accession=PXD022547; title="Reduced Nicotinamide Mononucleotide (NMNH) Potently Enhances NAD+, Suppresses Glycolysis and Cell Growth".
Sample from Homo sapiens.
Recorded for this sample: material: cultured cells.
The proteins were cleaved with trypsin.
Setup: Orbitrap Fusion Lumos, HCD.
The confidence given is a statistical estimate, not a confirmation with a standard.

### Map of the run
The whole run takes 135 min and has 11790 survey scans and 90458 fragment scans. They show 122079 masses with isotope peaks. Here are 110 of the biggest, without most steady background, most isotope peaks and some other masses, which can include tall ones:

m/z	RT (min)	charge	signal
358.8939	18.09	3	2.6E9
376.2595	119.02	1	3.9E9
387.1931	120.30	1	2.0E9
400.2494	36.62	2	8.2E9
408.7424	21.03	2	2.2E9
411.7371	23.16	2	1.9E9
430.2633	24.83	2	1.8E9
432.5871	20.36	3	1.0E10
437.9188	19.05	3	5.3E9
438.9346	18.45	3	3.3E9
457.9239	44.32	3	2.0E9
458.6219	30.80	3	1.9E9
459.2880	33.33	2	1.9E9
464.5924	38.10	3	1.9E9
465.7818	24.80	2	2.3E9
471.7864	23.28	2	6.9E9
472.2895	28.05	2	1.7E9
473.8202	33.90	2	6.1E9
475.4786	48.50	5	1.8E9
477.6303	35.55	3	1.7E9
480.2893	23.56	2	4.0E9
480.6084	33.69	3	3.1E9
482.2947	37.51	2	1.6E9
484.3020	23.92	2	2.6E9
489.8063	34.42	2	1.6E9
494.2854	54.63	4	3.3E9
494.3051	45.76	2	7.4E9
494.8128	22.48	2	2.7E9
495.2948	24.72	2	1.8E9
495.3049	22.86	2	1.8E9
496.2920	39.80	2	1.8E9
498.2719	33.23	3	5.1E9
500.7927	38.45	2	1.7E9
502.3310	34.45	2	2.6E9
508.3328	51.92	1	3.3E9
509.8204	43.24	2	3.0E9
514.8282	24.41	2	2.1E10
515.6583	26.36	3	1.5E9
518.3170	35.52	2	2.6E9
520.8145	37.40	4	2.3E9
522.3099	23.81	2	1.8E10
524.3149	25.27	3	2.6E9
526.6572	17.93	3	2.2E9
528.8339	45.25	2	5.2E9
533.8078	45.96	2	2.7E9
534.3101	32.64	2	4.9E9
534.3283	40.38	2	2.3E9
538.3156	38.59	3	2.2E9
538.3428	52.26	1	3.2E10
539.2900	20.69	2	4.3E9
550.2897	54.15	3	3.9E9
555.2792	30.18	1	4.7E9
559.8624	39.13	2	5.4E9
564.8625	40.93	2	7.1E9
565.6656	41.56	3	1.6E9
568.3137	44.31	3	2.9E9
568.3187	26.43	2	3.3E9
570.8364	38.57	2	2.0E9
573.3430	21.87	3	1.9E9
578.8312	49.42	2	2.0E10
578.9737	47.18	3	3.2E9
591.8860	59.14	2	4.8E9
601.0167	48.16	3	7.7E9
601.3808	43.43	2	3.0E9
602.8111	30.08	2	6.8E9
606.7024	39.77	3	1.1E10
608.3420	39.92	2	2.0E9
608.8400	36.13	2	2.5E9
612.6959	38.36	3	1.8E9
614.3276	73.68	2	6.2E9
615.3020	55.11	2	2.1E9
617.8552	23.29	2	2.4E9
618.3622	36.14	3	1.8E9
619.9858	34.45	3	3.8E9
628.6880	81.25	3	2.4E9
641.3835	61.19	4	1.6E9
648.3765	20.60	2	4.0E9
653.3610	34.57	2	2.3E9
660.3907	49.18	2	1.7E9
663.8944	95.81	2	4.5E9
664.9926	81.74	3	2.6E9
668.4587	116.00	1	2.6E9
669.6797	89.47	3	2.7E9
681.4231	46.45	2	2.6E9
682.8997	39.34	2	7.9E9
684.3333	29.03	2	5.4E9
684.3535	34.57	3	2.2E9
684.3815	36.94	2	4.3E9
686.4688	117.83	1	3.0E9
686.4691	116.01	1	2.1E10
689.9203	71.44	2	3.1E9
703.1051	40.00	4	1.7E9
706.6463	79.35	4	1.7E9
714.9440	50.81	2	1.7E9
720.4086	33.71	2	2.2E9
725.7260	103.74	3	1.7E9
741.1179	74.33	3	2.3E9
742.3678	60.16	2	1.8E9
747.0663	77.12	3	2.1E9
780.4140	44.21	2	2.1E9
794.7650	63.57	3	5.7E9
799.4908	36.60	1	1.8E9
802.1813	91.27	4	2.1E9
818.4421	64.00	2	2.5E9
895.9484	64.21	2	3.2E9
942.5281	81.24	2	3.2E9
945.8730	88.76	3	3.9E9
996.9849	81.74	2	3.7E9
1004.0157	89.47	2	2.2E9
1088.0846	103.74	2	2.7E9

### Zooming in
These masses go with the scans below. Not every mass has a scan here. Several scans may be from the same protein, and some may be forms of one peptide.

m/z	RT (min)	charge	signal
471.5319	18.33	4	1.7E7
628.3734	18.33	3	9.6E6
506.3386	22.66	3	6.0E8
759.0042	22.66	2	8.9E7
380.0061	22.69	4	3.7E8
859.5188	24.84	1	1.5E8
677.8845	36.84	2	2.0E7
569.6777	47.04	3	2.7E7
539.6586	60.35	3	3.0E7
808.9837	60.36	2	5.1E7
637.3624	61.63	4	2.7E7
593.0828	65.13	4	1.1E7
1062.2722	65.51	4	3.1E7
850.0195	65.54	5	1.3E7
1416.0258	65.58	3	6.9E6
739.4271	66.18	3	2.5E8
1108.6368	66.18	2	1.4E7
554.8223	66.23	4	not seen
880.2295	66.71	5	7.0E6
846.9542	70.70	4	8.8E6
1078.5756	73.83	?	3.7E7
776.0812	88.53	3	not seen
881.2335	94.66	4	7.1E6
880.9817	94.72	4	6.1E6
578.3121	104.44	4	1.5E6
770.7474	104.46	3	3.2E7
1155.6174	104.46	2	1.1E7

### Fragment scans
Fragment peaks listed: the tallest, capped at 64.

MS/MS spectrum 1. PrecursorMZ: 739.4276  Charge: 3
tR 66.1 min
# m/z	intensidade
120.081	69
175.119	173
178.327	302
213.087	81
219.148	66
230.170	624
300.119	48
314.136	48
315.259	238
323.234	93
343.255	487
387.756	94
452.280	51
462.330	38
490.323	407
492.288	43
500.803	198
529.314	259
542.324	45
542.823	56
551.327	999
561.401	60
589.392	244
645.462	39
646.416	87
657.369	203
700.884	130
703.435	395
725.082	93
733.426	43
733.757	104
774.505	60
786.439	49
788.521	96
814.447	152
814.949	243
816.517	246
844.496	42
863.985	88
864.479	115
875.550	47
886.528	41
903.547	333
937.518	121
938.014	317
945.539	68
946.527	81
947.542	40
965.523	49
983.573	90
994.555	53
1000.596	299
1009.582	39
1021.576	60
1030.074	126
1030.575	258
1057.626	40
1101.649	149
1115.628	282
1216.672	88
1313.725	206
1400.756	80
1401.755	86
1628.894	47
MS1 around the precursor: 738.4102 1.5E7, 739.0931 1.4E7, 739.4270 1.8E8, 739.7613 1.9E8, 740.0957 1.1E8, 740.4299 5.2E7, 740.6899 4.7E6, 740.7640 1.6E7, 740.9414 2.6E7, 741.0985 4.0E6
Proposed peptide: [TMT6plex]-IFVGGLSPDTPEEK[TMT6plex]IR
How sure: very strong, 99%
Could also be: -
Matched peaks:
mz,ion
120.081,imm F
175.119,y1
213.087,internal-PD
230.170,intact tag
300.119,internal-SPD
314.136,internal-PDT
315.259,a1
323.234,y3++
343.255,b1
387.756,y4++
452.280,y5++
462.330,a2
490.323,b2
492.288,y6-NH3++
500.803,y6++
542.324,y7-H2O++
542.823,y7-H2O++ isotope
551.327,y7++
561.401,a3
589.392,b3
645.462,y3
646.416,b4
657.369,y9++
700.884,y10++
703.435,b5
733.426,p-H2O+++
733.757,p-NH3+++
774.505,y4
788.521,a6
814.447,y13++
814.949,y13++ isotope
816.517,b6
863.985,y14++
864.479,y14++ isotope
875.550,a7
886.528,y5-NH3
903.547,b7
937.518,y15++
983.573,y6-NH3
1000.596,b8
1021.576,b15++
1101.649,y7
1115.628,b9
1216.672,b10
1313.725,b11
1400.756,y10
1401.755,y10 isotope

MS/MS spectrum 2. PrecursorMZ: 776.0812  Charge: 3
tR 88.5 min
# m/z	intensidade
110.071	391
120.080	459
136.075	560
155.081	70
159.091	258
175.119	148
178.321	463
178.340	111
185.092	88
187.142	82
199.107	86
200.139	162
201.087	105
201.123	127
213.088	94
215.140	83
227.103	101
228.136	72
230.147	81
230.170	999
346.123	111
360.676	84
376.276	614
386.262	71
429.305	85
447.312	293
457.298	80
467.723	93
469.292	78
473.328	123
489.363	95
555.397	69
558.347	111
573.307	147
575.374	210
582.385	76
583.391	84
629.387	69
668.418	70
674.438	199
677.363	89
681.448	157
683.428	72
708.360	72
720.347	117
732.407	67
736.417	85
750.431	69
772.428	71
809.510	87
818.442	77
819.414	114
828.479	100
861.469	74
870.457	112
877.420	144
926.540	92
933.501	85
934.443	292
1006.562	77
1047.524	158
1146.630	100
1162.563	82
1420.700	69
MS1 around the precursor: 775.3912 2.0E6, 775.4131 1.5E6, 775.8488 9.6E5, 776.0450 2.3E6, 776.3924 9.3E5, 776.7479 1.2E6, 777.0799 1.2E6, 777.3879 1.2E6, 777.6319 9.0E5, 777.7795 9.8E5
Proposed peptide: [TMT6plex]-EVDM[Oxidation]VDITEDFLVQAK[TMT6plex]
How sure: very strong, 99%
Could also be: -
Matched peaks:
mz,ion
120.080,imm F
230.170,intact tag
346.123,internal-TED
376.276,y1
429.305,y2-H2O
447.312,y2
558.347,y3-NH3
573.307,b3
575.374,y3
674.438,y4
720.347,b4
819.414,b5
934.443,b6
1047.524,b7

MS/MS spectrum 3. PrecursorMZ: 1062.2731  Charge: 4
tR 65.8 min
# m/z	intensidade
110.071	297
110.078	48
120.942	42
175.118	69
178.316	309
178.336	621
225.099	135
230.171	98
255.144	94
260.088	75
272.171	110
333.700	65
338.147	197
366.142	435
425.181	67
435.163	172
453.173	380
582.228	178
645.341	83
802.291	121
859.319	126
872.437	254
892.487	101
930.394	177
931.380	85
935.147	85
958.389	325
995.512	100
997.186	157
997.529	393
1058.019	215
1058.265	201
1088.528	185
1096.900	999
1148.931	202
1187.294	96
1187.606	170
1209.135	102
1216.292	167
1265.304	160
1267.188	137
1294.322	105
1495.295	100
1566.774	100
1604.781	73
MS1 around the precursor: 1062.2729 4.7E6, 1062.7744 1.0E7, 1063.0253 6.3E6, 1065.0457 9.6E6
Proposed peptide: [Acetyl]-ADHSFSDGVPSDSVEAAK[TMT6plex]NASNTEK[TMT6plex]LTDQVMQNPR
How sure: strong, 90%
Could also be: -
Matched peaks:
mz,ion
110.071,imm H
175.118,y1
225.099,internal-HS
230.171,intact tag
255.144,y2-NH3
260.088,internal-SDG
272.171,y2
338.147,a3
366.142,b3
435.163,b4-H2O
453.173,b4
582.228,b5-H2O
802.291,b7
859.319,b8
872.437,y7
930.394,a9
935.147,y21+++
958.389,b9
995.512,y15++
997.186,y23+++
1058.019,p-NH3++++
1058.265,p-NH3++++ isotope
1088.528,y9
1096.900,y26+++
1148.931,y28+++
1187.294,y29+++
1216.292,y30+++
1265.304,y31+++
1294.322,y32+++
1495.295,y23++

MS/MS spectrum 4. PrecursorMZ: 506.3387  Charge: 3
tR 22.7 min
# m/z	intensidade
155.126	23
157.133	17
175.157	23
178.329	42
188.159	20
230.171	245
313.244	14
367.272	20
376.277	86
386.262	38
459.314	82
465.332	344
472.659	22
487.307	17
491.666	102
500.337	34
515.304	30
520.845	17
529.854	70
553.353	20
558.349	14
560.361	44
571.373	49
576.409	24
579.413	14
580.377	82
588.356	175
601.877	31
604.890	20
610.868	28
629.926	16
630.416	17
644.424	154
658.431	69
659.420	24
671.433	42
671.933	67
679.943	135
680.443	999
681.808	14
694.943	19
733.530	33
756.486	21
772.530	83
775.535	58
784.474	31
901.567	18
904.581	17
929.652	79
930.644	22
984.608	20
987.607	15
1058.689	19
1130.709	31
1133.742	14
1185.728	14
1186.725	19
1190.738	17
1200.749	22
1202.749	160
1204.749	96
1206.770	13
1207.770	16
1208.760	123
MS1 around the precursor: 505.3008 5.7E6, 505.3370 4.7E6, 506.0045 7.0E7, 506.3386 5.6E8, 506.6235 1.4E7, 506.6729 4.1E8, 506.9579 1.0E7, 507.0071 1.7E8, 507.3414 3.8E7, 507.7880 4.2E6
Proposed peptide: TK[TMT6plex]EPVK[TMT6plex]K[TMT6plex]
How sure: moderate, 75%
Could also be: -
Matched peaks:
mz,ion
230.171,intact tag
367.272,y2++
376.277,y1
459.314,b2
465.332,y4++
472.659,y6+++
500.337,p-H2O+++
520.845,y5-H2O++
529.854,y5++
560.361,a3
571.373,b6++
588.356,b3
733.530,y2
756.486,a5
784.474,b5
929.652,y4
1058.689,y5

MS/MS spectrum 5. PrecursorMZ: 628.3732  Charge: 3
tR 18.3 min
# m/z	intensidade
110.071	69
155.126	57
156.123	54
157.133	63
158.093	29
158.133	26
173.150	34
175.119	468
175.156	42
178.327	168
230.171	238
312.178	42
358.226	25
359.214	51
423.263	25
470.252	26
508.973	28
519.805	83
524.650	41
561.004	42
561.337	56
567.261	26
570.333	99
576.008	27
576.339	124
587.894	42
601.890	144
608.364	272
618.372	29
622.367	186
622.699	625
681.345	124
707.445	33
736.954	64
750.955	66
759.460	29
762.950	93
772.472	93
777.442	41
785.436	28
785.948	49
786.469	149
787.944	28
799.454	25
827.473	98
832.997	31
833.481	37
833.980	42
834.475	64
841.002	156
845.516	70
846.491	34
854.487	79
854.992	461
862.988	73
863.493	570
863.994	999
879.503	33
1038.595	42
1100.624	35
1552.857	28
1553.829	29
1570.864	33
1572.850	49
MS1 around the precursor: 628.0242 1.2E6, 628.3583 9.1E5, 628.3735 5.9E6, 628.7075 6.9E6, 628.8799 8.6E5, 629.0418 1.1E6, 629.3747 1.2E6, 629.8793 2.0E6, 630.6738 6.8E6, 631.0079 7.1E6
Proposed peptide: [TMT6plex]-EK[TMT6plex]EK[TMT6plex]PNSAHR
How sure: very strong, 99%
Could also be: -
Matched peaks:
mz,ion
110.071,imm H
158.093,y1-NH3
175.119,y1
230.171,intact tag
312.178,y2
359.214,b1
423.263,b3++
470.252,y4
508.973,y9+++
519.805,y7++
567.261,y5-NH3
601.890,b4++
622.367,p-H2O+++
622.699,p-NH3+++
681.345,y6
707.445,b6++
750.955,b7++
762.950,y9++
786.469,b8++
845.516,b3
846.491,b9-NH3++
1038.595,y7

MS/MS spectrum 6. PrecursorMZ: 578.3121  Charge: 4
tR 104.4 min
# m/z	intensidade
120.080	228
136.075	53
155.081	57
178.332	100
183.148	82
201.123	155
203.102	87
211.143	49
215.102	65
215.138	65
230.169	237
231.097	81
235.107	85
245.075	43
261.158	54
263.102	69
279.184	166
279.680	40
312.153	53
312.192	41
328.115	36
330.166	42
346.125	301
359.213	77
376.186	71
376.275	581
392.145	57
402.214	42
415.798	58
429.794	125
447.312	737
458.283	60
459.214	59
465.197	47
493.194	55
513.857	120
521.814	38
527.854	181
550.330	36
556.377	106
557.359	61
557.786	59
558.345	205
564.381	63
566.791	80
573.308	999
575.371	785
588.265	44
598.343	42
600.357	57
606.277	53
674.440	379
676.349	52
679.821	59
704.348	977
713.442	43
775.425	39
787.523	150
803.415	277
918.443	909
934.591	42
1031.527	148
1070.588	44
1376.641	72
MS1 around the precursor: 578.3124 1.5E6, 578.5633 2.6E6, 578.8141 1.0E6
Against scan 2, this peptide measures about 16.00 Da lighter. Recurring here: scan 2's b3, y1, y2, y3 and y4. Shifted by that mass: scan 2's b4 to 704.348, b5 to 803.415, b6 to 918.443, b7 to 1031.527.
Proposed peptide: [TMT6plex]-EVDMVDITEDFLVQAK[TMT6plex]
How sure: very strong, 99%
Could also be: -
Matched peaks:
mz,ion
120.080,imm F
203.102,internal-TE-CO
215.102,internal-VD
215.138,internal-IT
230.169,intact tag
231.097,internal-TE
235.107,internal-DF-CO
245.075,internal-ED
261.158,internal-FL
263.102,internal-DF
312.153,internal-DIT-H2O
328.115,internal-TED-H2O
330.166,internal-DIT
346.125,internal-TED
359.213,b1
376.186,internal-DFL
376.275,y1
392.145,internal-EDF
447.312,y2
458.283,b2
493.194,internal-TEDF
557.359,y3-H2O
558.345,y3-NH3
573.308,b3
575.371,y3
674.440,y4
676.349,a4
704.348,b4
775.425,a5
787.523,y5
803.415,b5
918.443,b6
934.591,y6
1031.527,b7
1376.641,b10

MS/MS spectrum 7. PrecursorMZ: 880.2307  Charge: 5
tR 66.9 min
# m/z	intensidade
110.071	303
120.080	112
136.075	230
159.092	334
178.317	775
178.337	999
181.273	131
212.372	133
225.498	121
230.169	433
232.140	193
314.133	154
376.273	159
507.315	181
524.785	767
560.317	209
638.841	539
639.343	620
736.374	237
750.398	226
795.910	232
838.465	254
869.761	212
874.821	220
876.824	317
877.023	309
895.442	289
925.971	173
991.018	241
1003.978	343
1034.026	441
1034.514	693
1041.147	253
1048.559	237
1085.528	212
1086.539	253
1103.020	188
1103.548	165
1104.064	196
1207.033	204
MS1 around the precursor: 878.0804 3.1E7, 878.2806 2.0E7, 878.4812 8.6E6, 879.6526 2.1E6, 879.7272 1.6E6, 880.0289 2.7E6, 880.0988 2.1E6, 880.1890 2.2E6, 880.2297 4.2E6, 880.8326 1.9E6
Proposed peptide: [TMT6plex]-REFITGDVEPTDAESEWHSENEEEEK[TMT6plex]LAGDMK[TMT6plex] selected as M+2
How sure: strong, 90%
Could also be: -
Matched peaks:
mz,ion
110.071,imm H
120.080,imm F
159.092,imm W
230.169,intact tag
314.133,internal-PTD
376.273,y1
507.315,y2
524.785,b7++
638.841,b9++
639.343,b9++ isotope
750.398,y5
895.442,b14++
925.971,y12++
1034.026,y14++
1048.559,b7

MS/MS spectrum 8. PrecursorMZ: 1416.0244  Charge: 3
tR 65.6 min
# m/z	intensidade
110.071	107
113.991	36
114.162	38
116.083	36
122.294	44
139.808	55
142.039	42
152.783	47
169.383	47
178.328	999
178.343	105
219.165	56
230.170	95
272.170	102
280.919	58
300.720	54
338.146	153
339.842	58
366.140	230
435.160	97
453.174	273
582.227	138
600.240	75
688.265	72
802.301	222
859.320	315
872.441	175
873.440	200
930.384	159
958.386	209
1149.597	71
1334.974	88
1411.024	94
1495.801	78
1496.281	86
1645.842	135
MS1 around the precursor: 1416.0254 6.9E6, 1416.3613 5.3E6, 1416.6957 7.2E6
The same neutral mass as scan 3, at another charge and at about the same time. The peaks in common include that scan's b3, b4, b7, b8, b9, y2 and y7.
Proposed peptide: [Acetyl]-ADHSFSDGVPSDSVEAAK[TMT6plex]NASNTEK[TMT6plex]LTDQVMQNPR
How sure: weak, 60%
Could also be: -
Matched peaks:
mz,ion
110.071,imm H
230.170,intact tag
272.170,y2
338.146,a3
366.140,b3
435.160,b4-H2O
453.174,b4
582.227,b5-H2O
600.240,b5
802.301,b7
859.320,b8
872.441,y7
958.386,b9

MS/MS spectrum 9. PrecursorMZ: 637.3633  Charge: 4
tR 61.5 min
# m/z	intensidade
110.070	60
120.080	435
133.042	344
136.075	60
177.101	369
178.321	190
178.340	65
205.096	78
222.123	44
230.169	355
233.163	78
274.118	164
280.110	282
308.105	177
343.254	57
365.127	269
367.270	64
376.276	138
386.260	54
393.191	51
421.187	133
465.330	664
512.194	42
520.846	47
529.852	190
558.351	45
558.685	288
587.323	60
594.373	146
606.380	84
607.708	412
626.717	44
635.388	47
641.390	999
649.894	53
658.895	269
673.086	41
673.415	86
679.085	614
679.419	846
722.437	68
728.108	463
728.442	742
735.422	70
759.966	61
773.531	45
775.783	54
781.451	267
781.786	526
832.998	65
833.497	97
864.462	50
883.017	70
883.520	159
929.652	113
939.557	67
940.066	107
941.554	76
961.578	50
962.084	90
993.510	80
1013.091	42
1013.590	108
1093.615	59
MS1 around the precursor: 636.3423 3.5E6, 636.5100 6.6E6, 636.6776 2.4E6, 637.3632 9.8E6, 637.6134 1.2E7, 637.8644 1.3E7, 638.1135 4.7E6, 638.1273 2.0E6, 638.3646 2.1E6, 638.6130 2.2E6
Proposed peptide: GFC[Carbamidomethyl]FITFK[TMT6plex]EEEPVK[TMT6plex]K[TMT6plex]
How sure: very strong, 99%
Could also be: -
Matched peaks:
mz,ion
120.080,imm F
133.042,imm C(cam)
177.101,a2
205.096,b2
230.169,intact tag
280.110,internal-FC[Carbamidomethyl]-CO
308.105,internal-FC[Carbamidomethyl]
365.127,b3
367.270,y2++
376.276,y1
421.187,internal-C[Carbamidomethyl]FI
465.330,y4++
512.194,b4
520.846,y5-H2O++
529.852,y5++
558.685,y8+++
594.373,y6++
606.380,internal-TFK[TMT6plex]
607.708,y9+++
641.390,y10+++
649.894,y7-H2O++
658.895,y7++
679.085,y11+++
679.419,y11+++ isotope
728.108,y12+++
728.442,y12+++ isotope
735.422,internal-TFK[TMT6plex]E
781.451,y13+++
781.786,y13+++ isotope
929.652,y4
961.578,y10++
962.084,y10++ isotope

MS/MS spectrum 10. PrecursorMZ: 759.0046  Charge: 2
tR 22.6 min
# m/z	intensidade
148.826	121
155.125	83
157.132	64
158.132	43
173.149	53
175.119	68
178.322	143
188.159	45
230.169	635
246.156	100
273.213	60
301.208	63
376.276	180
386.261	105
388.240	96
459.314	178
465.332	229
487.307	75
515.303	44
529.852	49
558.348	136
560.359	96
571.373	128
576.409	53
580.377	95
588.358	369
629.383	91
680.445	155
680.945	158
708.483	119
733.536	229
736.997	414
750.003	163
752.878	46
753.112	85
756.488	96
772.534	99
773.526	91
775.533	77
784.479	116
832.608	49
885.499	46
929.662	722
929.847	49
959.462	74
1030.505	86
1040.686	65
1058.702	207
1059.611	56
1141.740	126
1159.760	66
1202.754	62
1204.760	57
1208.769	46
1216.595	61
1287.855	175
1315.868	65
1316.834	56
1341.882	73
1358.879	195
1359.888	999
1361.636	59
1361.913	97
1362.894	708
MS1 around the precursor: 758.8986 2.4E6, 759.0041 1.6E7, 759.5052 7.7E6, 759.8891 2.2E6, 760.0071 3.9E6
Proposed peptide: TK[TMT6plex]EPVK[TMT6plex]K[TMT6plex]
How sure: very strong, 99%
Could also be: -
Matched peaks:
mz,ion
230.169,intact tag
376.276,y1
459.314,b2
465.332,y4++
529.852,y5++
560.359,a3
571.373,b6++
588.358,b3
708.483,y6++
733.536,y2
750.003,p-H2O++
756.488,a5
784.479,b5
832.608,y3
929.662,y4
1040.686,y5-H2O
1058.702,y5
1141.740,b6

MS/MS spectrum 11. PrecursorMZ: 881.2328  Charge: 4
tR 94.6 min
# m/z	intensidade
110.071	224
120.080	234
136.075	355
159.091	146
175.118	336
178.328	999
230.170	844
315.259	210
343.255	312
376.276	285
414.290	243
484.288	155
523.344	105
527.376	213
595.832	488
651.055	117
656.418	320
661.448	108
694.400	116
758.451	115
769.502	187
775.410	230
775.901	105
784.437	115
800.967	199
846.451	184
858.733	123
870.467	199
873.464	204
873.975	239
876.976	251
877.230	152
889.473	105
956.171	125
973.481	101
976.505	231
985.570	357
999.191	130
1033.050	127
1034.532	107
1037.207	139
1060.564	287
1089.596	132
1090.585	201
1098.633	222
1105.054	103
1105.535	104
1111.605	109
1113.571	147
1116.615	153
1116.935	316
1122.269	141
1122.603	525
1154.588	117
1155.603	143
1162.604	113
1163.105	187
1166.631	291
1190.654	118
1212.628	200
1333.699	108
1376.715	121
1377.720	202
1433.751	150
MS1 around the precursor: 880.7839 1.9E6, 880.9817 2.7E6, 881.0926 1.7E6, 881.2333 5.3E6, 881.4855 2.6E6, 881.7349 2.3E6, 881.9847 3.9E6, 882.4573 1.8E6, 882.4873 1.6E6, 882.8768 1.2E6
Proposed peptide: [TMT6plex]-IALELSELVVYC[Carbamidomethyl]RPVPFDEEK[TMT6plex]IGTER selected as M+1
How sure: strong, 90%
Could also be: -
Matched peaks:
mz,ion
120.080,imm F
136.075,imm Y
175.118,y1
230.170,intact tag
315.259,a1
343.255,b1
414.290,b2
527.376,b3
595.832,y8++
656.418,b4
769.502,b5
775.410,y11++
873.464,y13++
985.570,b7
1162.604,y17++
1163.105,y17++ isotope
1190.654,y8
1376.715,y21++

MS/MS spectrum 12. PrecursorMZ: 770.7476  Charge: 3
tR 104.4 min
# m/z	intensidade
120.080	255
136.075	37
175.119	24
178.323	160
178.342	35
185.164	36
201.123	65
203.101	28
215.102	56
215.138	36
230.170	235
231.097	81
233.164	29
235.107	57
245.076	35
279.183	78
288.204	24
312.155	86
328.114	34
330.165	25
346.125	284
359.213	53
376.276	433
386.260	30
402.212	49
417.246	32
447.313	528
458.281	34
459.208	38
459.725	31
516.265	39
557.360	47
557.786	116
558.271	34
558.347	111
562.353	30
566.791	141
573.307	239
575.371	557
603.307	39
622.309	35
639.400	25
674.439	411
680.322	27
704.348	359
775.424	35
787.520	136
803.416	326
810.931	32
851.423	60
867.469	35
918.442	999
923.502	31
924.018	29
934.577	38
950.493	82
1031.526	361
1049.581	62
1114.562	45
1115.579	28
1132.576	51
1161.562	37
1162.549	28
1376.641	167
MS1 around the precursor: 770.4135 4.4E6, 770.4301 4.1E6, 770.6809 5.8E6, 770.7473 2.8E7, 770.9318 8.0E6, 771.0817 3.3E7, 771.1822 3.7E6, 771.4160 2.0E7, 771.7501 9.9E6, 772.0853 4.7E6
Same neutral mass as scan 6, at another charge and at about the same time. Recurring here: scan 6's b6, b7, b10, y1, y2, y3, y4 and y5.
Proposed peptide: [TMT6plex]-EVDMVDITEDFLVQAK[TMT6plex]
How sure: very strong, 99%
Could also be: -
Matched peaks:
mz,ion
120.080,imm F
203.101,internal-TE-CO
215.102,internal-VD
215.138,internal-IT
230.170,intact tag
231.097,internal-TE
245.076,internal-ED
312.155,internal-DIT-H2O
328.114,internal-TED-H2O
330.165,internal-DIT
346.125,internal-TED
359.213,b1
376.276,y1
447.313,y2
458.281,b2
459.208,internal-DITE
557.360,y3-H2O
558.347,y3-NH3
573.307,b3
575.371,y3
674.439,y4
704.348,b4
775.424,a5
787.520,y5
803.416,b5
918.442,b6
1031.526,b7
1114.562,b8-H2O
1132.576,b8
1376.641,b10

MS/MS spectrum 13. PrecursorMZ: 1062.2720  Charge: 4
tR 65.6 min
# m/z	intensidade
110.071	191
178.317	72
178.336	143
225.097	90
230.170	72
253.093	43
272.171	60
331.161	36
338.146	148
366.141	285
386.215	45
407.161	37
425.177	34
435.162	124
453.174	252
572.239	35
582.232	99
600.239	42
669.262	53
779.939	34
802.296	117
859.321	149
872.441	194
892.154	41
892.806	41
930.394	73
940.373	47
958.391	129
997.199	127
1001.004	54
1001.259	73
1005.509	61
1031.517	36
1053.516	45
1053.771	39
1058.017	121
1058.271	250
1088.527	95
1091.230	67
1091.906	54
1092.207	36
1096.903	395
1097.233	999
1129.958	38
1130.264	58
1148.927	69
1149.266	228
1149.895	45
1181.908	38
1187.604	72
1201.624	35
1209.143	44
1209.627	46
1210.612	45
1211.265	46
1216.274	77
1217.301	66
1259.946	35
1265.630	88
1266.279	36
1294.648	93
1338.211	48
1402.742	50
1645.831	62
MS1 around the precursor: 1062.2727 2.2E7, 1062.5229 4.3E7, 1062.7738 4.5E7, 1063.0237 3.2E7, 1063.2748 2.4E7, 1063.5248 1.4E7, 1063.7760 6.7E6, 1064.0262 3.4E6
The same precursor as scan 3 and at about the same time. The peaks in common include that scan's b8, b9, y2, y7, y23+++, y26+++, y28+++ and y30+++.
Proposed peptide: [Acetyl]-ADHSFSDGVPSDSVEAAK[TMT6plex]NASNTEK[TMT6plex]LTDQVMQNPR
How sure: strong, 90%
Could also be: -
Matched peaks:
mz,ion
110.071,imm H
225.097,internal-HS
230.170,intact tag
253.093,internal-DH
272.171,y2
338.146,a3
366.141,b3
386.215,y3
425.177,a4
435.162,b4-H2O
453.174,b4
582.232,b5-H2O
600.239,b5
669.262,b6-H2O
779.939,y11++
802.296,b7
859.321,b8
872.441,y7
892.154,y20+++
930.394,a9
940.373,b9-H2O
958.391,b9
997.199,y23+++
1053.516,b26+++
1058.017,p-NH3++++
1058.271,p-NH3++++ isotope
1096.903,y26+++
1097.233,y26+++ isotope
1148.927,y28+++
1149.266,y28+++ isotope
1216.274,y30+++

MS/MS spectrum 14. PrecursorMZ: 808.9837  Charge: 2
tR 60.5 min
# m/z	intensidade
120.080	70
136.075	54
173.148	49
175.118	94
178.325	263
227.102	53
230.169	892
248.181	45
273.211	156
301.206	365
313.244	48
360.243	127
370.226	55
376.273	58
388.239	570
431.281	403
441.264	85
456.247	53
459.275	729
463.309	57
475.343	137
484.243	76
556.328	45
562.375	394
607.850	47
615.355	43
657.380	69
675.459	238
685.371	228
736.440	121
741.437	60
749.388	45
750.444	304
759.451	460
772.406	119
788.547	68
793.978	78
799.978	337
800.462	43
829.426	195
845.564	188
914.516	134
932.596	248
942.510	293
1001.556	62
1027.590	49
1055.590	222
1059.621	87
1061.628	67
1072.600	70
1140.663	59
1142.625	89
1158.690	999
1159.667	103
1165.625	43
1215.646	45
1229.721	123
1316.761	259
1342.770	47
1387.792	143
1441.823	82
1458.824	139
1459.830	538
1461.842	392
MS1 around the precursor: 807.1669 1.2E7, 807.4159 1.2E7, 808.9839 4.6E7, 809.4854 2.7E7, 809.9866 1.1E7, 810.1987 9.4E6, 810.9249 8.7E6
Proposed peptide: [TMT6plex]-ASAPESGLLSK[TMT6plex]V
How sure: very strong, 99%
Could also be: -
Matched peaks:
mz,ion
227.102,internal-PE
230.169,intact tag
273.211,a1
301.206,b1
360.243,a2
370.226,b2-H2O
388.239,b2
431.281,a3
441.264,b3-H2O
459.275,b3
475.343,y2
484.243,internal-PESGL
556.328,b4
562.375,y3
657.380,a5
675.459,y4
685.371,b5
741.437,b11-H2O++
750.444,b11++
772.406,b6
788.547,y5
799.978,p-H2O++
829.426,b7
845.564,y6
914.516,a8
932.596,y7
942.510,b8
1027.590,a9
1055.590,b9
1142.625,b10
1158.690,y9
1229.721,y10
1316.761,y11

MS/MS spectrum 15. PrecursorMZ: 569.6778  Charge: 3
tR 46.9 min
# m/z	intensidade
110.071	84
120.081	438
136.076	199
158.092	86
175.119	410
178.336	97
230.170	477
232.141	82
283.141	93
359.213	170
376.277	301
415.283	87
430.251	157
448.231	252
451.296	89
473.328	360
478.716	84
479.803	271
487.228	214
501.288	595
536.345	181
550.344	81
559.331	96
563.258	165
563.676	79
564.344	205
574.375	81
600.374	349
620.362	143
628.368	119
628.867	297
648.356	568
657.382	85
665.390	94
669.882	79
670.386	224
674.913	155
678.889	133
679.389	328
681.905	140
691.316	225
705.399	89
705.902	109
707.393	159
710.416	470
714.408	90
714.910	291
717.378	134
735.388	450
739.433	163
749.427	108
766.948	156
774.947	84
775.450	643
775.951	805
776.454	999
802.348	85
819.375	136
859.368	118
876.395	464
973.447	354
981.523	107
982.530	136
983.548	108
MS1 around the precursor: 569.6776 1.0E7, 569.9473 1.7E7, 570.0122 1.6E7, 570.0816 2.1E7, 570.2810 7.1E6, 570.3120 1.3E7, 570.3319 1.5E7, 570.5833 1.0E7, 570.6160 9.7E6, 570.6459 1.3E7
Proposed peptide: [TMT6plex]-ELK[TMT6plex]EIQYGIR
How sure: very strong, 99%
Could also be: -
Matched peaks:
mz,ion
136.076,imm Y
158.092,y1-NH3
175.119,y1
230.170,intact tag
359.213,b1
415.283,b3++
479.803,b4++
536.345,b5++
563.676,p-H2O+++
600.374,b6++
674.913,y9++
681.905,b7++
710.416,b8++
749.427,y6
Likely interfering peptide: [TMT6plex]-EAAFSPGQQDWSR, 3+, precursor 569.95. Ions: b2 430.251, y3 448.231, b3 501.288, y4 563.258, b4 648.356, y5 691.316, b5 735.388, y6 819.375, y7 876.395, y8 973.447

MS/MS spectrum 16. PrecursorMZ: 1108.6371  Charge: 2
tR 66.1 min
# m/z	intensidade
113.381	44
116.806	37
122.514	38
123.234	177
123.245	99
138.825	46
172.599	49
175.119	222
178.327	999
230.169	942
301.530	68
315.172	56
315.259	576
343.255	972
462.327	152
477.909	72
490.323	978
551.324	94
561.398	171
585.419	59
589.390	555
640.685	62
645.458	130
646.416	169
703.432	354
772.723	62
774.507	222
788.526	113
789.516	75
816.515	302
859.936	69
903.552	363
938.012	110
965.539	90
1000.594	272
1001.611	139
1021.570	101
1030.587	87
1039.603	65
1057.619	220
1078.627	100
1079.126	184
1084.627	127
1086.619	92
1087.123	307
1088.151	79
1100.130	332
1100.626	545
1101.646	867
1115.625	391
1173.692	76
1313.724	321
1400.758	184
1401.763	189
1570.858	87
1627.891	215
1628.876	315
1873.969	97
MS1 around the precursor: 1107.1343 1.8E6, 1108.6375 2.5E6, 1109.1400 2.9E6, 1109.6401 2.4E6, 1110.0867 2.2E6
Same neutral mass as scan 1, at another charge and at about the same time. Recurring here: that scan's b9, b11, b15++, y1, y3, y4, y7 and y10.
Proposed peptide: [TMT6plex]-IFVGGLSPDTPEEK[TMT6plex]IR
How sure: very strong, 99%
Could also be: -
Matched peaks:
mz,ion
175.119,y1
230.169,intact tag
315.259,a1
343.255,b1
462.327,a2
490.323,b2
561.398,a3
589.390,b3
645.458,y3
646.416,b4
703.432,b5
774.507,y4
788.526,a6
816.515,b6
903.552,b7
1000.594,b8
1021.570,b15++
1084.627,y7-NH3
1100.130,p-NH3++
1100.626,p-NH3++ isotope
1101.646,y7
1115.625,b9
1313.724,b11
1400.758,y10
1401.763,y10 isotope
1570.858,y12
1627.891,y13

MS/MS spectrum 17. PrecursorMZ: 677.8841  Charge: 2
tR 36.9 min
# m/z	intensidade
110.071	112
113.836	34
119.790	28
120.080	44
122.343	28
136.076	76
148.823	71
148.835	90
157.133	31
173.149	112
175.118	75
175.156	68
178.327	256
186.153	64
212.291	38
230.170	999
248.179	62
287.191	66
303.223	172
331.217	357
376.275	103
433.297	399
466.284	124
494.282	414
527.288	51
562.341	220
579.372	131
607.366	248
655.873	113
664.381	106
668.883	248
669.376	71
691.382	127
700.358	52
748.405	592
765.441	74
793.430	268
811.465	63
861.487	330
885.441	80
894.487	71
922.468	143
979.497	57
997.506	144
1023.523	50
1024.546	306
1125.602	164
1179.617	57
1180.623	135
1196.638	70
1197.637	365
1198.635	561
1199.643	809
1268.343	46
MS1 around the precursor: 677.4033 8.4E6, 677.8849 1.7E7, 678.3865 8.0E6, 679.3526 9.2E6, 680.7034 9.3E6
Proposed peptide: [TMT6plex]-TYLGEEGK[TMT6plex]
How sure: very strong, 99%
Could also be: -
Matched peaks:
mz,ion
136.076,imm Y
230.170,intact tag
303.223,a1
331.217,b1
376.275,y1
433.297,y2
466.284,a2
494.282,b2
562.341,y3
579.372,a3
607.366,b3
664.381,b4
668.883,p-H2O++
669.376,p-NH3++
691.382,y4
748.405,y5
793.430,b5
861.487,y6
922.468,b6
979.497,b7
1024.546,y7

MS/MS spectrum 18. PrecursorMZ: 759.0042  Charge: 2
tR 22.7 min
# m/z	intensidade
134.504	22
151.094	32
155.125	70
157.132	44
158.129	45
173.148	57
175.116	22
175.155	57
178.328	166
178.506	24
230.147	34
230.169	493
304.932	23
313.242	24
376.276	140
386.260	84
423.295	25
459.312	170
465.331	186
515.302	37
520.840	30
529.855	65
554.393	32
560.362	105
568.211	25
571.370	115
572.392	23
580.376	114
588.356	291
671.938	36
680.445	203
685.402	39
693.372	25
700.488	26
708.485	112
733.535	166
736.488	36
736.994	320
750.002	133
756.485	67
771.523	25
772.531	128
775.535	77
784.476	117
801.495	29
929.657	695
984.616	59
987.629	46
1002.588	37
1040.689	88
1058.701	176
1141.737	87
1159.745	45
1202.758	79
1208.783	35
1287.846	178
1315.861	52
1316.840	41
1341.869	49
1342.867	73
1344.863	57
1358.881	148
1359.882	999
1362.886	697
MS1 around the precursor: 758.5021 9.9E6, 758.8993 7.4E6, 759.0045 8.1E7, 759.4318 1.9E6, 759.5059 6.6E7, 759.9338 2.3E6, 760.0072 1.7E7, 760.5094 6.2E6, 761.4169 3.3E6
Same precursor as scan 10 and at about the same time. The peaks in common include that scan's b6++, y1, y2, y4, y4++, y5, y5++ and y6++.
Proposed peptide: TK[TMT6plex]EPVK[TMT6plex]K[TMT6plex]
How sure: very strong, 98%
Could also be: -
Matched peaks:
mz,ion
230.169,intact tag
376.276,y1
459.312,b2
465.331,y4++
529.855,y5++
560.362,a3
571.370,b6++
588.356,b3
685.402,b4
708.485,y6++
733.535,y2
750.002,p-H2O++
756.485,a5
784.476,b5
929.657,y4
1040.689,y5-H2O
1058.701,y5
1141.737,b6

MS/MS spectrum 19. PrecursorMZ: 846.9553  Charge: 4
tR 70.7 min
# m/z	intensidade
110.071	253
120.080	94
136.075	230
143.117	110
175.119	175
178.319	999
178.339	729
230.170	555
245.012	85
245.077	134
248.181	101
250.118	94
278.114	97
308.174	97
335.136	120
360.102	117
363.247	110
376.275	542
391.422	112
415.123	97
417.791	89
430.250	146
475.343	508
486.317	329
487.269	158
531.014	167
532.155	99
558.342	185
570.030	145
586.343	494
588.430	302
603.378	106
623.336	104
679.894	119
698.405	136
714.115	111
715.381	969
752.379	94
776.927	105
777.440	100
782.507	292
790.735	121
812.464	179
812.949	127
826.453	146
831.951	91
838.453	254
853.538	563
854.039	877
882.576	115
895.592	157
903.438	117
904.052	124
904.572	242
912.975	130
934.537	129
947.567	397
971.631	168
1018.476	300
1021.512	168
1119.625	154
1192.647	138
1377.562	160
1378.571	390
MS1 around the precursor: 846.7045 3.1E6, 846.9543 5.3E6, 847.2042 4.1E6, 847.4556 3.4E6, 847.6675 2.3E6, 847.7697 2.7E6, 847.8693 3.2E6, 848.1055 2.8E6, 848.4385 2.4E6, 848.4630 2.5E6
Proposed peptide: [TMT6plex]-EAGVEMGDEDDLSTPNEK[TMT6plex]LLGHLVK[TMT6plex] selected as M+1
How sure: very strong, 99%
Could also be: -
Matched peaks:
mz,ion
110.071,imm H
230.170,intact tag
308.174,internal-LGH
360.102,internal-DED
363.247,y4++
376.275,y1
430.250,b2
475.343,y2
487.269,b3
558.342,a4
586.343,b4
588.430,y3
698.405,internal-PNEK[TMT6plex]
715.381,b5
782.507,y5
853.538,y11++
854.039,y11++ isotope
895.592,y6
903.438,b7
904.052,y12++
947.567,y13++
1018.476,b8
1377.562,b11
1378.571,b11 isotope

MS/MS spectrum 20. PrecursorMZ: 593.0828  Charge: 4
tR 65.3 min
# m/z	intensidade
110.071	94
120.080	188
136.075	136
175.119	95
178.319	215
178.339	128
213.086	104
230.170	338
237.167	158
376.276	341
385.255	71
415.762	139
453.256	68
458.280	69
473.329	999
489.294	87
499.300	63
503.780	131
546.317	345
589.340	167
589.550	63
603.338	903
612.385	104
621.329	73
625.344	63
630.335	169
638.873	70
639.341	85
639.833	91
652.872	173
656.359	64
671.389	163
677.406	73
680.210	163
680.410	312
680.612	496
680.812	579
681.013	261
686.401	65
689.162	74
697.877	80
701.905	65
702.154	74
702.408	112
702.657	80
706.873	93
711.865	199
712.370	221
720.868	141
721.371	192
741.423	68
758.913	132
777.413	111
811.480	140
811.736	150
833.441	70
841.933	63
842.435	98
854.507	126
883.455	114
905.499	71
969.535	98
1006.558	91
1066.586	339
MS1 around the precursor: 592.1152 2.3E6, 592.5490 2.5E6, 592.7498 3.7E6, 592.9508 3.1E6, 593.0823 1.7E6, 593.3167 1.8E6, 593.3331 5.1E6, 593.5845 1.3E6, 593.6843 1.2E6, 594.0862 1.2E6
Proposed peptide: [TMT6plex]-LDNVPHTPSSYIETLPK[TMT6plex]
How sure: very strong, 99%
Could also be: -
Matched peaks:
mz,ion
110.071,imm H
136.075,imm Y
230.170,intact tag
237.167,y2++
376.276,y1
453.256,b6++
458.280,b2
473.329,y2
503.780,b7++
625.344,y9-NH3++
630.335,b10-H2O++
639.341,b10++
671.389,b4
711.865,b11-H2O++
712.370,b11-H2O++ isotope
720.868,b11++
721.371,b11++ isotope
777.413,b12++
841.933,b13++
842.435,b13++ isotope
883.455,b14-H2O++
905.499,b6
1006.558,b7

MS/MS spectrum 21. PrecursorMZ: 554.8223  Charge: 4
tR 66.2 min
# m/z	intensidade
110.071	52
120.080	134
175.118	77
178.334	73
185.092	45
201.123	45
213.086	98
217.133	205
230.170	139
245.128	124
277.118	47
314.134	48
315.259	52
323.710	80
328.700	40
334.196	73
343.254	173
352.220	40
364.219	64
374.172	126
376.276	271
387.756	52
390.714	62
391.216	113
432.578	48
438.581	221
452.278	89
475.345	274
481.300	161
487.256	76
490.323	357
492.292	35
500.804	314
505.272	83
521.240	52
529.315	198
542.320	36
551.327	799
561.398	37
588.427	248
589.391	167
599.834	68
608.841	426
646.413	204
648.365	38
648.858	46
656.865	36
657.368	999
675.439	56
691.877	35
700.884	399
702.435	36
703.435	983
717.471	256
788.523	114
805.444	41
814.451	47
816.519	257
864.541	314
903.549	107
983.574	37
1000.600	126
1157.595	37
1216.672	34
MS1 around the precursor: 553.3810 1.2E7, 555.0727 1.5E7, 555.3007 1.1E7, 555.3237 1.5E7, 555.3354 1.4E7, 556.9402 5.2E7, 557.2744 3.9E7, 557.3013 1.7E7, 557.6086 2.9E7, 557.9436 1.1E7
The same neutral mass as scan 16, in a different charge state and at about the same time. Shared peaks include that scan's b2, b3, b4, b5, b6, b7, b8 and y1.
Proposed peptide: [TMT6plex]-IFVGGLSPDTPEEK[TMT6plex]IR
How sure: very strong, 99%
Could also be: -
Matched peaks:
mz,ion
120.080,imm F
175.118,y1
185.092,internal-SP
201.123,internal-LS
213.086,internal-PD
230.170,intact tag
314.134,internal-PDT
315.259,a1
343.254,b1
387.756,y4++
438.581,y9+++
452.278,y5++
490.323,b2
492.292,y6-NH3++
500.804,y6++
542.320,y7-H2O++
551.327,y7++
561.398,a3
589.391,b3
599.834,y8-H2O++
608.841,y8++
646.413,b4
648.365,y9-H2O++
648.858,y9-NH3++
657.368,y9++
675.439,a5
691.877,y10-H2O++
700.884,y10++
703.435,b5
788.523,a6
805.444,y13-H2O++
814.451,y13++
816.519,b6
903.549,b7
983.574,y6-NH3
1000.600,b8
1216.672,b10

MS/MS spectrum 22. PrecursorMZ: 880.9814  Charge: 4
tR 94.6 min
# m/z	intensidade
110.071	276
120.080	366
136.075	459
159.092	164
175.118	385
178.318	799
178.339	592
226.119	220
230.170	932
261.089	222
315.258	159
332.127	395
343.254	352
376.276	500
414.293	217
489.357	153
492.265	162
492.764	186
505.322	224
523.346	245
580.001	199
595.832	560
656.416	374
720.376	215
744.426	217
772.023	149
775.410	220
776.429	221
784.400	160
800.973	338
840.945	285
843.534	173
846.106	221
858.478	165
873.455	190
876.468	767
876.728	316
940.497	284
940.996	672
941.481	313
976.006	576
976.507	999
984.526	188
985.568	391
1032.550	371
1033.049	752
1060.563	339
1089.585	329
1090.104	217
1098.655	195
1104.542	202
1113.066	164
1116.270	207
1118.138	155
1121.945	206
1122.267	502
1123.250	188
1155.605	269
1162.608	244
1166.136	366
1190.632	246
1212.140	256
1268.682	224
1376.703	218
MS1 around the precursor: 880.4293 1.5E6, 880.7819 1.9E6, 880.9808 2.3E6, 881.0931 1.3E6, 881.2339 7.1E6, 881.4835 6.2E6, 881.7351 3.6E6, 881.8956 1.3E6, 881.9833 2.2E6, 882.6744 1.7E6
Proposed peptide: [TMT6plex]-IALELSELVVYC[Carbamidomethyl]RPVPFDEEK[TMT6plex]IGTER
How sure: strong, 90%
Could also be: -
Matched peaks:
mz,ion
120.080,imm F
136.075,imm Y
175.118,y1
230.170,intact tag
315.258,a1
343.254,b1
414.293,b2
595.832,y8++
656.416,b4
775.410,y11++
846.106,y19+++
873.455,y13++
876.468,p-H2O++++
876.728,p-NH3++++
985.568,b7
1098.655,b8
1104.542,y16-NH3++
1113.066,y16++
1116.270,b25+++
1162.608,y17++
1166.136,b18++
1212.140,y18++
1268.682,y19++
1376.703,y21++

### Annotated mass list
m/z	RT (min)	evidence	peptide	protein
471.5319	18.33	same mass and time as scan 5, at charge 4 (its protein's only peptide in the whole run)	[TMT6plex]-EK[TMT6plex]EK[TMT6plex]PNSAHR	DIAPH1 (rests on one peptide)
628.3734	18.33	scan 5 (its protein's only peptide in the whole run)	[TMT6plex]-EK[TMT6plex]EK[TMT6plex]PNSAHR	DIAPH1 (rests on one peptide)
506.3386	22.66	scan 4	TK[TMT6plex]EPVK[TMT6plex]K[TMT6plex] (uncertain)	HNRNPD, if the peptide is right
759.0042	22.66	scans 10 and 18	TK[TMT6plex]EPVK[TMT6plex]K[TMT6plex]	HNRNPD
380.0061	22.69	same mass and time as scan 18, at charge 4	TK[TMT6plex]EPVK[TMT6plex]K[TMT6plex]	HNRNPD
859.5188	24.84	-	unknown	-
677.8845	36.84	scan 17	[TMT6plex]-TYLGEEGK[TMT6plex]	NTMT1
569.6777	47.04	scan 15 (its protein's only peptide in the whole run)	[TMT6plex]-ELK[TMT6plex]EIQYGIR	BCAT2 (rests on one peptide)
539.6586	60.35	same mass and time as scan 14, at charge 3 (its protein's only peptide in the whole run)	[TMT6plex]-ASAPESGLLSK[TMT6plex]V	ISOC1 (rests on one peptide)
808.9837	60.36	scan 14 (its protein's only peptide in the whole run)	[TMT6plex]-ASAPESGLLSK[TMT6plex]V	ISOC1 (rests on one peptide)
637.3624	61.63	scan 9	GFC[Carbamidomethyl]FITFK[TMT6plex]EEEPVK[TMT6plex]K[TMT6plex]	HNRNPD
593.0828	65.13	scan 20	[TMT6plex]-LDNVPHTPSSYIETLPK[TMT6plex]	NAP1L4
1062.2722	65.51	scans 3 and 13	[Acetyl]-ADHSFSDGVPSDSVEAAK[TMT6plex]NASNTEK[TMT6plex]LTDQVMQNPR	NAP1L4
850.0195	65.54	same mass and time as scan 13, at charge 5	[Acetyl]-ADHSFSDGVPSDSVEAAK[TMT6plex]NASNTEK[TMT6plex]LTDQVMQNPR	NAP1L4
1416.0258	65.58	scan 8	[Acetyl]-ADHSFSDGVPSDSVEAAK[TMT6plex]NASNTEK[TMT6plex]LTDQVMQNPR (uncertain)	NAP1L4, if the peptide is right
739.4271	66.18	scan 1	[TMT6plex]-IFVGGLSPDTPEEK[TMT6plex]IR	HNRNPD
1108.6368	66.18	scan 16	[TMT6plex]-IFVGGLSPDTPEEK[TMT6plex]IR	HNRNPD
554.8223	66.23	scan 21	[TMT6plex]-IFVGGLSPDTPEEK[TMT6plex]IR	HNRNPD
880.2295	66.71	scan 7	[TMT6plex]-REFITGDVEPTDAESEWHSENEEEEK[TMT6plex]LAGDMK[TMT6plex] selected as M+2	NAP1L4
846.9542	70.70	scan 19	[TMT6plex]-EAGVEMGDEDDLSTPNEK[TMT6plex]LLGHLVK[TMT6plex] selected as M+1	DARS1
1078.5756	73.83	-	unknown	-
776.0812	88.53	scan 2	[TMT6plex]-EVDM[Oxidation]VDITEDFLVQAK[TMT6plex]	NTMT1
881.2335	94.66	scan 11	[TMT6plex]-IALELSELVVYC[Carbamidomethyl]RPVPFDEEK[TMT6plex]IGTER selected as M+1	PLCG1
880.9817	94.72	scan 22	[TMT6plex]-IALELSELVVYC[Carbamidomethyl]RPVPFDEEK[TMT6plex]IGTER	PLCG1
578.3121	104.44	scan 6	[TMT6plex]-EVDMVDITEDFLVQAK[TMT6plex]	NTMT1
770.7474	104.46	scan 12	[TMT6plex]-EVDMVDITEDFLVQAK[TMT6plex]	NTMT1
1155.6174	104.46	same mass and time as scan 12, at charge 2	[TMT6plex]-EVDMVDITEDFLVQAK[TMT6plex]	NTMT1

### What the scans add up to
- Scans 1, 9, 10, 16, 18 and 21: 3 peptides of Heterogeneous nuclear ribonucleoprotein D0 (HNRNPD, Q14103). These scans cover residues 177-199 and 224-238 of its 355 residues. Scan 4 may belong here too.
- Scans 2, 6, 12 and 17: 2 peptides of N-terminal Xaa-Pro-Lys N-methyltransferase 1 (NTMT1, Q9BV86). These scans cover residues 86-109 of its 223 residues.
- Scans 3, 7, 13 and 20: 3 peptides of Nucleosome assembly protein 1-like 4 (NAP1L4, Q99733). These scans cover residues 2-36, 45-61 and 107-138 of its 375 residues. Scan 8 may belong here too.